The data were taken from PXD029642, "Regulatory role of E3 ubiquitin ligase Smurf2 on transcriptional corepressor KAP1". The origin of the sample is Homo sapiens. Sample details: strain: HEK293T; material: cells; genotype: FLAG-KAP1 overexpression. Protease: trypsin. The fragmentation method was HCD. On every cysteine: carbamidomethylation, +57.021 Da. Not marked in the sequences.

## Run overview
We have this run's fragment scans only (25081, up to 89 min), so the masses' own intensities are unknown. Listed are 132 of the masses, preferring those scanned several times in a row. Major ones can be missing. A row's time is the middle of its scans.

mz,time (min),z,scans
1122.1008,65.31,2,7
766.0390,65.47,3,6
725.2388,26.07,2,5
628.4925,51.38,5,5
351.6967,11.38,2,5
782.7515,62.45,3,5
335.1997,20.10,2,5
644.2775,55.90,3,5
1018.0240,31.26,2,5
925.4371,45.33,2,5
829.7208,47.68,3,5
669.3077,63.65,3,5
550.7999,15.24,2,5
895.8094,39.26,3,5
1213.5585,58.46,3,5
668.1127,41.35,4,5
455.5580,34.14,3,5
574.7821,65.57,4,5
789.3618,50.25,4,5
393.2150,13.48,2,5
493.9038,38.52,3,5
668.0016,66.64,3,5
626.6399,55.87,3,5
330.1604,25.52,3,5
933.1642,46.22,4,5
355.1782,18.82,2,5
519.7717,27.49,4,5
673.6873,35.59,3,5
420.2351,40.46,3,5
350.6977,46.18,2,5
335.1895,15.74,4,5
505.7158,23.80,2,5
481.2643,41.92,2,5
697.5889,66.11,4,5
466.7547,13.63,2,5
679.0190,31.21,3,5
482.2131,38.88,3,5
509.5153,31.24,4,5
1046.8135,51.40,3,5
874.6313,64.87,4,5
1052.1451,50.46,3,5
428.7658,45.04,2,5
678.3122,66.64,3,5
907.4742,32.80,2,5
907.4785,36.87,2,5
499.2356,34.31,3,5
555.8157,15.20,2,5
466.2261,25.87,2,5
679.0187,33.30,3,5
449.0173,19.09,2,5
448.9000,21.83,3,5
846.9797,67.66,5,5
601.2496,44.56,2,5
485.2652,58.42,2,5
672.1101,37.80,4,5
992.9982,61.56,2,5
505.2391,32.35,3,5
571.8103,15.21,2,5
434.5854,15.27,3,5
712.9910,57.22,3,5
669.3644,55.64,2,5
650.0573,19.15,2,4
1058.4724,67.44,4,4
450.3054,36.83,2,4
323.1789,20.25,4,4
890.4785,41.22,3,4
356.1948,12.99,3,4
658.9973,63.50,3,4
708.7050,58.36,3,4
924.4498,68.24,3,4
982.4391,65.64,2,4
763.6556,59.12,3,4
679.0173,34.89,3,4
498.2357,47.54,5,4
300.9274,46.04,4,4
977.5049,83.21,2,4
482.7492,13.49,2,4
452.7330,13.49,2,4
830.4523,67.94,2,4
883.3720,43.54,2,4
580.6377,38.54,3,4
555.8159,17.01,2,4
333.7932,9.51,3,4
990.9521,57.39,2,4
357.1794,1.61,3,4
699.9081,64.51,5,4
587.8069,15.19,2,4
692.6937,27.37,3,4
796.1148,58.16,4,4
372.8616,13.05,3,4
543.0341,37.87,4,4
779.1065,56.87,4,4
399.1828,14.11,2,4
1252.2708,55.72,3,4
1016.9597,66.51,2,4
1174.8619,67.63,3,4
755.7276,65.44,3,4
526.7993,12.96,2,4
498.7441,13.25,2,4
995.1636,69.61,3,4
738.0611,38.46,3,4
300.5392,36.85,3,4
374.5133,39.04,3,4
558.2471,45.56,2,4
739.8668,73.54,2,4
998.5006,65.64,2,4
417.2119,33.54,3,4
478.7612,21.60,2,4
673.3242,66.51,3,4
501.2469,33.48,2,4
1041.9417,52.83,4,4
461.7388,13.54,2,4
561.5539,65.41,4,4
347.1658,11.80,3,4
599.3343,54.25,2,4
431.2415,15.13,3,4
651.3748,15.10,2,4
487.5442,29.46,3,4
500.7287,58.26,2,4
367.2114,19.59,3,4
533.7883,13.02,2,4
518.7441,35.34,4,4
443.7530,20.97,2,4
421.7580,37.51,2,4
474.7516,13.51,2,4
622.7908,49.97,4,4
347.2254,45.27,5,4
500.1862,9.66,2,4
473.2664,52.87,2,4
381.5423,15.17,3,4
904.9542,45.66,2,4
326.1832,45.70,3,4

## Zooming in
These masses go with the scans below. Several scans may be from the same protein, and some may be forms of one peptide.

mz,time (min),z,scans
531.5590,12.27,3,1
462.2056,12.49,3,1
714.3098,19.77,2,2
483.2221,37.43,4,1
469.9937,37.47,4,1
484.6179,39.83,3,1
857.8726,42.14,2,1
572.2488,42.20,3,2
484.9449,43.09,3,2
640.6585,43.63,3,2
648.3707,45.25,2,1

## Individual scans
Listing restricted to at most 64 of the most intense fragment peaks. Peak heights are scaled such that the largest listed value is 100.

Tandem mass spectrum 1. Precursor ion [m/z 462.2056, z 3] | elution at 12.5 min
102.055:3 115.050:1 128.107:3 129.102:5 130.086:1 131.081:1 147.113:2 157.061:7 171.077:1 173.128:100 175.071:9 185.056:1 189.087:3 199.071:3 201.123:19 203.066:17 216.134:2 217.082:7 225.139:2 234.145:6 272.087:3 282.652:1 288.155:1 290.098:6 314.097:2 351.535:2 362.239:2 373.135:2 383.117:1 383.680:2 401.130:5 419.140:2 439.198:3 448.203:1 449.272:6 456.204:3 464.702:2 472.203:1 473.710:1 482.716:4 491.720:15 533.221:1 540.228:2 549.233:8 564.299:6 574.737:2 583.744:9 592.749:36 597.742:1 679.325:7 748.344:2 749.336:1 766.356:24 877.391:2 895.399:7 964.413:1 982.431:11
Matched peaks: 147.11 [y_1+] | 234.15 [y_2+] | 362.24 [y_3+] | 449.27 [y_4+] | 225.14 [y_4++] | 564.30 [y_5+] | 282.65 [y_5++] | 679.33 [y_6+] | 766.36 [y_7+] | 383.68 [y_7++] | 895.40 [y_8+] | 448.20 [y_8++] | 982.43 [y_9+] | 491.72 [y_9++] | 549.23 [y_10++] | 592.75 [y_11++] | 201.12 [b_2+] | 288.16 [b_3+] | 129.10 [y_1-H2O+] | 130.09 [y_1-NH3+] | 216.13 [y_2-H2O+] | 748.34 [y_7-H2O+] | 749.34 [y_7-NH3+] | 877.39 [y_8-H2O+] | 439.20 [y_8-H2O++] | 964.41 [y_9-H2O+] | 482.72 [y_9-H2O++] | 540.23 [y_10-H2O++] | 583.74 [y_11-H2O++] | 472.20 [b_5-H2O+] | 173.13 [a_2+] | 456.20 [precursor-H2O+++] | 175.07 [int. SD-CO] | 185.06 [int. SD-H2O] | 189.09 [int. SE-CO] | 199.07 [int. SE-H2O] | 203.07 [int. SD] | 217.08 [int. SE] | 272.09 [int. SDS-H2O] | 290.10 [int. SDS] | 419.14 [int. SDSE] | 102.06 [immonium E]
Peptide matches:
1) SLSDSESDDSKSK, 99%

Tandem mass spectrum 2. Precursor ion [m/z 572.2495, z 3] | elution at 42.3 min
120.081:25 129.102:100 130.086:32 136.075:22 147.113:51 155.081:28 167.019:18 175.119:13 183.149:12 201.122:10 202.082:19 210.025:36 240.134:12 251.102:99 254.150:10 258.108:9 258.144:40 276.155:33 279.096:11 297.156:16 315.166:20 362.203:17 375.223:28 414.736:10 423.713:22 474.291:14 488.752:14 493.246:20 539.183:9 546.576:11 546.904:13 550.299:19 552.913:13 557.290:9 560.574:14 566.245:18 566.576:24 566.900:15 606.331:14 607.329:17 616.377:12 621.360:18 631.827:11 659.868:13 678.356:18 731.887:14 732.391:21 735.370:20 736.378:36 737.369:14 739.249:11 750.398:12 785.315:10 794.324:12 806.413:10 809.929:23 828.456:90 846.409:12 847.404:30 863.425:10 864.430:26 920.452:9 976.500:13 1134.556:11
Matched peaks: 147.11 [y_1+] | 276.16 [y_2+] | 375.22 [y_3+] | 474.29 [y_4+] | 621.36 [y_5+] | 750.40 [y_6+] | 976.50 [y_8+] | 488.75 [y_8++] | 557.29 [b_5+] | 739.25 [b_6+] | 129.10 [y_1-H2O+] | 130.09 [y_1-NH3+] | 258.14 [y_2-H2O+] | 732.39 [y_6-H2O+] | 785.32 [y_13-NH3++] | 539.18 [b_9-NH3++] | 566.25 [precursor-H2O+++] | 566.58 [precursor-NH3+++] | 120.08 [immonium F]
Peptide matches:
1) KVEEAEPEEFVVEK + an iron(III) ion in place of three protons (+52.911 Da) (site open), 90%

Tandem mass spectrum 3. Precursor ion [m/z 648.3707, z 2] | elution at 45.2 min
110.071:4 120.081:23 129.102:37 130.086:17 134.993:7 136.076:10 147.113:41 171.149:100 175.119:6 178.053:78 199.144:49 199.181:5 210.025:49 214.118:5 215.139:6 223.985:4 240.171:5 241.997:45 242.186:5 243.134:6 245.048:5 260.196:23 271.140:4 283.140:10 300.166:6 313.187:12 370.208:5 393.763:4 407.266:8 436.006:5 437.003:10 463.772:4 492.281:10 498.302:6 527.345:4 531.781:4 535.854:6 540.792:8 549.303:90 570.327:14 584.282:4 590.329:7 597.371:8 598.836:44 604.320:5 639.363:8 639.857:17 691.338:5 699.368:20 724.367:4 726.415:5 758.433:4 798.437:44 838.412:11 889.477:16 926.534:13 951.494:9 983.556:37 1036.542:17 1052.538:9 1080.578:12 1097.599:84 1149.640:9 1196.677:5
Matched peaks: 147.11 [y_1+] | 260.20 [y_2+] | 407.27 [y_3+] | 570.33 [y_4+] | 699.37 [y_5+] | 798.44 [y_6+] | 926.53 [y_7+] | 463.77 [y_7++] | 983.56 [y_8+] | 492.28 [y_8++] | 1097.60 [y_9+] | 549.30 [y_9++] | 598.84 [y_10++] | 199.14 [b_2+] | 313.19 [b_3+] | 370.21 [b_4+] | 498.30 [b_5+] | 597.37 [b_6+] | 726.42 [b_7+] | 889.48 [b_8+] | 1036.54 [b_9+] | 129.10 [y_1-H2O+] | 130.09 [y_1-NH3+] | 242.19 [y_2-H2O+] | 1080.58 [y_9-NH3+] | 540.79 [y_9-NH3++] | 590.33 [y_10-NH3++] | 171.15 [a_2+] | 639.36 [precursor-H2O++] | 639.86 [precursor-NH3++] | 214.12 [int. VN] | 271.14 [int. VNG] | 300.17 [int. NGK] | 120.08 [immonium F] | 136.08 [immonium Y]
Peptide matches:
1) VVNGKVEYFLK, 99%

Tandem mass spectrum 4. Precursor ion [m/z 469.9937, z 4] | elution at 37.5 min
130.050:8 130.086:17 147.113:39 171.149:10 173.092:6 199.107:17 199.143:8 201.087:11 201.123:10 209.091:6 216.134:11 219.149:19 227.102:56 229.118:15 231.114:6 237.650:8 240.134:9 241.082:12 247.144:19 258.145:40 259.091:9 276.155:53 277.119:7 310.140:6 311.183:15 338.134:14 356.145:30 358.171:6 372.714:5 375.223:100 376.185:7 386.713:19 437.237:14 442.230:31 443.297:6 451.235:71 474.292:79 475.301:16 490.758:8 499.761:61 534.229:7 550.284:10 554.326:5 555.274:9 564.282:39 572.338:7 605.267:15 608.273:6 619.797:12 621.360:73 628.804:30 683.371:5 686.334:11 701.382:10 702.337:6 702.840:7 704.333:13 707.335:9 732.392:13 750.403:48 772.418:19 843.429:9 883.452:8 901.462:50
Compared with scan 2, the neutral mass is about 162.22 Da heavier. Shared peaks include that scan's y_1+, y_2+, y_3+, y_4+, y_5+ and y_6+. Shifted by that mass: scan 2's b_6+ to 901.46 (b_8+ here).
Matched peaks: 147.11 [y_1+] | 276.16 [y_2+] | 375.22 [y_3+] | 474.29 [y_4+] | 237.65 [y_4++] | 621.36 [y_5+] | 311.18 [y_5++] | 750.40 [y_6+] | 216.13 [b_2+] | 443.30 [b_4+] | 572.34 [b_5+] | 701.38 [b_6+] | 772.42 [b_7+] | 386.71 [b_7++] | 258.15 [b_7+++] | 901.46 [b_8+] | 451.24 [b_8++] | 499.76 [b_9++] | 564.28 [b_10++] | 628.80 [b_11++] | 702.34 [b_12++] | 130.09 [y_1-NH3+] | 732.39 [y_6-H2O+] | 199.11 [b_2-NH3+] | 554.33 [b_5-H2O+] | 683.37 [b_6-H2O+] | 883.45 [b_8-H2O+] | 442.23 [b_8-H2O++] | 490.76 [b_9-H2O++] | 555.27 [b_10-H2O++] | 619.80 [b_11-H2O++] | 171.15 [int. VV-CO] | 173.09 [int. EA-CO] | 199.14 [int. VV] | 201.09 [int. EA] | 201.12 [int. VE-CO] | 209.09 [int. EP-H2O] | 219.15 [int. FV-CO] | 227.10 [int. EP] | 229.12 [int. VE] | 241.08 [int. EE-H2O] | 247.14 [int. FV] | 259.09 [int. EE] | 277.12 [int. EF] | 338.13 [int. EPE-H2O] | 356.15 [int. EPE] | 376.19 [int. EFV] | 702.84 [b_12++ 13C]
Peptide matches:
1) SKKVEEAEPEEFVVEK, 99%
Likely co-fragmented peptide: RFDDAVVQSDMK, charge 3, m/z 470.89; its peaks: 534.23 [b_4+] | 605.27 [b_5+] | 608.27 [y_5+] | 704.33 [b_6+] | 707.34 [y_6+]

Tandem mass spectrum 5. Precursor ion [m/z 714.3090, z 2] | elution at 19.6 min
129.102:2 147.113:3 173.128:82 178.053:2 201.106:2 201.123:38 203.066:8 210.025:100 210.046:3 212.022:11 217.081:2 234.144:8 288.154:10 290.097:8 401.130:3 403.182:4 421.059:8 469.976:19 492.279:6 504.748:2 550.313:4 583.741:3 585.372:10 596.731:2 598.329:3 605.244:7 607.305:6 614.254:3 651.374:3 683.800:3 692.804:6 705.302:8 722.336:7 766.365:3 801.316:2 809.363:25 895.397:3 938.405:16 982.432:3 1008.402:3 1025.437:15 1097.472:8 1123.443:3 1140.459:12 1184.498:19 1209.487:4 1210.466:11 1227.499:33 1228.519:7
Against scan 1, this peptide measures about 43.01 Da heavier. The peaks in common include that scan's b_2+, b_3+, y_1+ and y_2+. Moved by the same mass: scan 1's y_4+ to 492.28, y_5+ to 607.31, y_6+ to 722.34, y_7+ to 809.36, y_8+ to 938.41.
Matched peaks: 147.11 [y_1+] | 234.14 [y_2+] | 492.28 [y_4+] | 607.31 [y_5+] | 722.34 [y_6+] | 809.36 [y_7+] | 938.41 [y_8+] | 1025.44 [y_9+] | 1140.46 [y_10+] | 1227.50 [y_11+] | 614.25 [y_11++] | 201.12 [b_2+] | 288.15 [b_3+] | 403.18 [b_4+] | 129.10 [y_1-H2O+] | 1008.40 [y_9-NH3+] | 1123.44 [y_10-NH3+] | 1209.49 [y_11-H2O+] | 1210.47 [y_11-NH3+] | 605.24 [y_11-H2O++] | 173.13 [a_2+] | 705.30 [precursor-H2O++] | 203.07 [int. SD] | 217.08 [int. SE] | 290.10 [int. SDS]
Peptide matches:
1) SLSDSESDDSK[Carbamyl]SK, 90%

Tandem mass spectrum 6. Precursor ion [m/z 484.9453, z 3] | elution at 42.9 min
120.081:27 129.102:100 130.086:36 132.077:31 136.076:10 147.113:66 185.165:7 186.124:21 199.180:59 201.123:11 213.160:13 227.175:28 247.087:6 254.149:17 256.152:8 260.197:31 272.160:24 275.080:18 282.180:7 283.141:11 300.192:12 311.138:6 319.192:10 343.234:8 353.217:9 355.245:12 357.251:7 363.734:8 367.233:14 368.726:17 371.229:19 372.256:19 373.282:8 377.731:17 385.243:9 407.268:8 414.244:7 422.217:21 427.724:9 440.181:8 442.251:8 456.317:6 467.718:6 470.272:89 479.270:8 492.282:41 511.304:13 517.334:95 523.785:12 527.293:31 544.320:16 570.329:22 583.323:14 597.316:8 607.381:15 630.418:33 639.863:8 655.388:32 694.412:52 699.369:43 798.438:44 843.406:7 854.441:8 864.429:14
Against scan 3, the neutral mass is about 157.09 Da heavier. The peaks in common include that scan's y_1+, y_2+, y_3+, y_4+, y_5+, y_6+ and y_8++. Moved by the same mass: that scan's b_3+ to 470.27 (b_4+ here), b_4+ to 527.29 (b_5+ here), b_5+ to 655.39 (b_6+ here).
Matched peaks: 147.11 [y_1+] | 260.20 [y_2+] | 407.27 [y_3+] | 570.33 [y_4+] | 699.37 [y_5+] | 798.44 [y_6+] | 492.28 [y_8++] | 355.25 [b_3+] | 470.27 [b_4+] | 527.29 [b_5+] | 655.39 [b_6+] | 377.73 [b_7++] | 442.25 [b_8++] | 523.79 [b_9++] | 597.32 [b_10++] | 129.10 [y_1-H2O+] | 130.09 [y_1-NH3+] | 639.86 [y_11-H2O++] | 120.08 [b_2-NH3++] | 319.19 [b_6-H2O++] | 368.73 [b_7-H2O++] | 479.27 [precursor-NH3+++] | 186.12 [int. GK] | 283.14 [int. YF-CO] | 311.14 [int. YF] | 440.18 [int. EYF] | 136.08 [immonium Y]
Peptide matches:
1) RVVN[Deamidated]GKVEYFLK, 99%

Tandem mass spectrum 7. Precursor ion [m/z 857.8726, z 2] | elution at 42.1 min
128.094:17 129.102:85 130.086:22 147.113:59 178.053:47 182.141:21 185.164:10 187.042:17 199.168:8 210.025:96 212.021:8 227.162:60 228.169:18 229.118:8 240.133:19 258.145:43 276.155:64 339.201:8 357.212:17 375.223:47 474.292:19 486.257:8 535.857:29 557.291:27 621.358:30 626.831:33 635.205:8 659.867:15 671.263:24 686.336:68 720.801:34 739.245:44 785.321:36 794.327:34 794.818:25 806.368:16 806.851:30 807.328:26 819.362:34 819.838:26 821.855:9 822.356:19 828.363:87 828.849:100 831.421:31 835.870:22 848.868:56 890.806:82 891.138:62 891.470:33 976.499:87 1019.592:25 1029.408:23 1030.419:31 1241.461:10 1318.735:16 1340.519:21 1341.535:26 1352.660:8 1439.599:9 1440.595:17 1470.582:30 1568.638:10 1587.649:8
The same neutral mass as scan 2, in a different charge state and at about the same time. Shared peaks include scan 2's b_5+, b_6+, y_1+, y_2+, y_3+, y_4+, y_5+ and y_8+.
Matched peaks: 147.11 [y_1+] | 276.16 [y_2+] | 375.22 [y_3+] | 474.29 [y_4+] | 621.36 [y_5+] | 976.50 [y_8+] | 228.17 [b_2+] | 357.21 [b_3+] | 486.26 [b_4+] | 557.29 [b_5+] | 739.25 [b_6+] | 1241.46 [b_10+] | 1340.52 [b_11+] | 1439.60 [b_12+] | 1568.64 [b_13+] | 129.10 [y_1-H2O+] | 130.09 [y_1-NH3+] | 258.15 [y_2-H2O+] | 671.26 [y_11-NH3++] | 339.20 [b_3-H2O+] | 848.87 [precursor-H2O++]
Peptide matches:
1) KVEEAEPEEFVVEK with an iron(III) ion in place of three protons (+52.911 Da); the site is not settled, 90%

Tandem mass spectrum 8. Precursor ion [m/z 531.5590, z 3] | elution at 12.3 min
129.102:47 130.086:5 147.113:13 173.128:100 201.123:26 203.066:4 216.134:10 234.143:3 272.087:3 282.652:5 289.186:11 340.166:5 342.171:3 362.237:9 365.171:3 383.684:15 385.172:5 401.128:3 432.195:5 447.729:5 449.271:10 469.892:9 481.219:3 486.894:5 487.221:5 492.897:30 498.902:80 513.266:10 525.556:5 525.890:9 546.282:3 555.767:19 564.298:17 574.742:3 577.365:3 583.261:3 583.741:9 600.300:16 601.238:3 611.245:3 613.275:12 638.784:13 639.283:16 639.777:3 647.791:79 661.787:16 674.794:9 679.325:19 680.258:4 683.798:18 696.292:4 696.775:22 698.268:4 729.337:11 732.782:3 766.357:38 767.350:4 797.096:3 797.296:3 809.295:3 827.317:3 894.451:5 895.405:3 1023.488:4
Against scan 1, the neutral mass is about 208.06 Da heavier. Shared peaks include scan 1's y_3+, y_4+, y_5+, y_5++, y_6+, y_7+, y_7++ and y_8+.
Matched peaks: 147.11 [y_1+] | 234.14 [y_2+] | 362.24 [y_3+] | 449.27 [y_4+] | 564.30 [y_5+] | 282.65 [y_5++] | 679.33 [y_6+] | 340.17 [y_6++] | 766.36 [y_7+] | 383.68 [y_7++] | 895.41 [y_8+] | 732.78 [y_13++] | 216.13 [b_2+] | 611.25 [b_5+] | 698.27 [b_6+] | 827.32 [b_7+] | 129.10 [y_1-H2O+] | 130.09 [y_1-NH3+] | 546.28 [y_5-H2O+] | 583.74 [y_11-H3PO4++] | 683.80 [y_13-H3PO4++] | 513.27 [b_5-H3PO4+] | 600.30 [b_6-H3PO4+] | 729.34 [b_7-H3PO4+] | 365.17 [b_7-H3PO4++] | 674.79 [b_13-H3PO4++] | 498.90 [precursor-H3PO4+++] | 525.56 [precursor-H2O+++] | 525.89 [precursor-NH3+++] | 173.13 [int. SL-CO] | 201.12 [int. SL] | 203.07 [int. DS]
Peptide matches:
1) KSLS[Phospho]DSESDDSKSK, 90%
2) KS[Phospho]LSDSESDDSKSK, 5%
Too few site-determining ions to place the modification firmly.

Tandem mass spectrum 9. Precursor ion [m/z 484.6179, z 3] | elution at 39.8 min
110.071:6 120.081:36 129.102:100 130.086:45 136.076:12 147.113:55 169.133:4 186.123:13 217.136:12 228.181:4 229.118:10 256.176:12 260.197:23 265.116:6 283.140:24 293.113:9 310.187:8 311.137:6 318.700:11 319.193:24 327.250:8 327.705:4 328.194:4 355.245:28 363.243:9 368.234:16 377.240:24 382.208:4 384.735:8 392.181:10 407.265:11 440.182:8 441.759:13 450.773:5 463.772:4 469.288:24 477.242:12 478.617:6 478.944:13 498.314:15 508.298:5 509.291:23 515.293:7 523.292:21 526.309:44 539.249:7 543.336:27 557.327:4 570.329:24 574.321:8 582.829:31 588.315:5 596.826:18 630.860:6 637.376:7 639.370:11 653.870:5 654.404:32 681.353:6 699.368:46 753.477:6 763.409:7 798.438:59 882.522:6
Against scan 6, the neutral mass is about 0.98 Da lighter. The peaks in common include scan 6's b_3+, y_1+, y_2+, y_3+, y_4+, y_5+ and y_6+. Shifted by that mass, divided by the ion's charge: that scan's b_4+ to 469.29, b_5+ to 526.31, b_6+ to 654.40, b_7++ to 377.24, b_8++ to 441.76.
Matched peaks: 147.11 [y_1+] | 260.20 [y_2+] | 407.27 [y_3+] | 570.33 [y_4+] | 699.37 [y_5+] | 798.44 [y_6+] | 463.77 [y_7++] | 256.18 [b_2+] | 355.25 [b_3+] | 469.29 [b_4+] | 526.31 [b_5+] | 654.40 [b_6+] | 327.71 [b_6++] | 753.48 [b_7+] | 377.24 [b_7++] | 882.52 [b_8+] | 441.76 [b_8++] | 523.29 [b_9++] | 596.83 [b_10++] | 129.10 [y_1-H2O+] | 130.09 [y_1-NH3+] | 681.35 [y_5-H2O+] | 639.37 [y_11-H2O++] | 120.08 [b_2-NH3++] | 508.30 [b_5-H2O+] | 637.38 [b_6-NH3+] | 318.70 [b_6-H2O++] | 319.19 [b_6-NH3++] | 368.23 [b_7-H2O++] | 588.32 [b_10-NH3++] | 228.18 [a_2+] | 327.25 [a_3+] | 498.31 [a_5+] | 478.62 [precursor-H2O+++] | 478.94 [precursor-NH3+++] | 186.12 [int. GK] | 229.12 [int. VE] | 265.12 [int. EY-CO] | 293.11 [int. EY] | 311.14 [int. YF] | 392.18 [int. VEY] | 440.18 [int. EYF] | 539.25 [int. VEYF] | 136.08 [immonium Y]
Peptide matches:
1) RVVNGKVEYFLK, 99%

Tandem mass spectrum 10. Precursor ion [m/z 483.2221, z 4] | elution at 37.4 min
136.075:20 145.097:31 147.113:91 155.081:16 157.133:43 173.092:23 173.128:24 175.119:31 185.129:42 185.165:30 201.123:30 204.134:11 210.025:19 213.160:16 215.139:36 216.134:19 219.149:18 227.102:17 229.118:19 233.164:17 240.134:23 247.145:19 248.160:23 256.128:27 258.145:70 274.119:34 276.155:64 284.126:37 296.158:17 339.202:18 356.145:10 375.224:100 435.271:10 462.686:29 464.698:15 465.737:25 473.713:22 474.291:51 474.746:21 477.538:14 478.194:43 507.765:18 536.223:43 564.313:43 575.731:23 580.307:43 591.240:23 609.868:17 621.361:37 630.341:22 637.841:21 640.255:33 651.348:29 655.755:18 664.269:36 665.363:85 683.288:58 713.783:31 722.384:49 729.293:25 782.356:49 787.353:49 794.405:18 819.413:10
Matched peaks: 147.11 [y_1+] | 276.16 [y_2+] | 375.22 [y_3+] | 474.29 [y_4+] | 621.36 [y_5+] | 216.13 [b_2+] | 258.15 [b_7+++] | 356.15 [int. PEE]
Peptide matches:
1) SKKVEEAEPEEFVVEK plus an iron(III) ion in place of three protons (+52.911 Da), site not determined, 40%

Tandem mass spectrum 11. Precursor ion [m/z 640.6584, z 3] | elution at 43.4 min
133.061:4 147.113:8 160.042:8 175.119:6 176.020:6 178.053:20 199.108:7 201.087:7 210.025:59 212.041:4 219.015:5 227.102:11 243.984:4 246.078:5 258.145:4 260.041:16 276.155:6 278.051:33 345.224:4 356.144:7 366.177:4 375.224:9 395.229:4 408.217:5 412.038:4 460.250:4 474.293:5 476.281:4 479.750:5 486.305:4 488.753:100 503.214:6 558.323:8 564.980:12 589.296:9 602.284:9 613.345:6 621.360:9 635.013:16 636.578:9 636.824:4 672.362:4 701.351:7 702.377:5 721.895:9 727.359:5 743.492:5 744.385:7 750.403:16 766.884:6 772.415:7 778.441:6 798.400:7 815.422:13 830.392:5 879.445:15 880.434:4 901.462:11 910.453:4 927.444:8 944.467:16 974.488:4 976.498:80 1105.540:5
Matched peaks: 147.11 [y_1+] | 276.16 [y_2+] | 375.22 [y_3+] | 474.29 [y_4+] | 621.36 [y_5+] | 750.40 [y_6+] | 879.45 [y_7+] | 976.50 [y_8+] | 488.75 [y_8++] | 1105.54 [y_9+] | 486.31 [b_4+] | 744.39 [b_6+] | 815.42 [b_7+] | 408.22 [b_7++] | 944.47 [b_8+] | 258.15 [y_2-H2O+] | 479.75 [y_8-H2O++] | 199.11 [b_2-NH3+] | 727.36 [b_6-NH3+] | 798.40 [b_7-NH3+] | 927.44 [b_8-NH3+] | 201.09 [int. EA] | 227.10 [int. EP] | 356.14 [int. EPE] | 503.21 [int. PEEF] | 602.28 [int. PEEFV] | 701.35 [int. PEEFVV]
Peptide matches:
1) SKK[Carbamyl]VEEAEPEEFVVEK, 40%
2) SK[Carbamyl]KVEEAEPEEFVVEK, 40%
3) [Carbamyl]-SKKVEEAEPEEFVVEK, 10%
Too few site-determining ions to place the modification firmly.

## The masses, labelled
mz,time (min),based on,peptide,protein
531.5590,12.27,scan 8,KSLS[Phospho]DSESDDSKSK (site uncertain),CBX3
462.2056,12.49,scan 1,SLSDSESDDSKSK,CBX3
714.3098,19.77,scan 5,SLSDSESDDSK[Carbamyl]SK,CBX3
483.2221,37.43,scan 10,SKKVEEAEPEEFVVEK + an iron(III) ion in place of three protons (+52.911 Da) (site open) (only a guess),"CBX3, if the peptide is right"
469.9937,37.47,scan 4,SKKVEEAEPEEFVVEK,CBX3
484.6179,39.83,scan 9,RVVNGKVEYFLK,CBX3
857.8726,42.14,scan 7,"KVEEAEPEEFVVEK, carrying an iron(III) ion in place of three protons (+52.911 Da) at an undetermined site",CBX3
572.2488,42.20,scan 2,"KVEEAEPEEFVVEK and an iron(III) ion in place of three protons (+52.911 Da), position not fixed by the fragments",CBX3
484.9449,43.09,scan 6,RVVN[Deamidated]GKVEYFLK,CBX3
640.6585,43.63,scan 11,SKK[Carbamyl]VEEAEPEEFVVEK (site uncertain),CBX3
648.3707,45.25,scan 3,VVNGKVEYFLK,CBX3

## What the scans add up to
- Scans 1, 2, 3, 4, 5, 6, 7, 8, 9 and 11: 6 peptides of Chromobox protein homolog 3 (CBX3, Q13185). These scans cover residues 19-34, 39-50 and 92-105 of its 183 residues. Scan 10 may belong here too.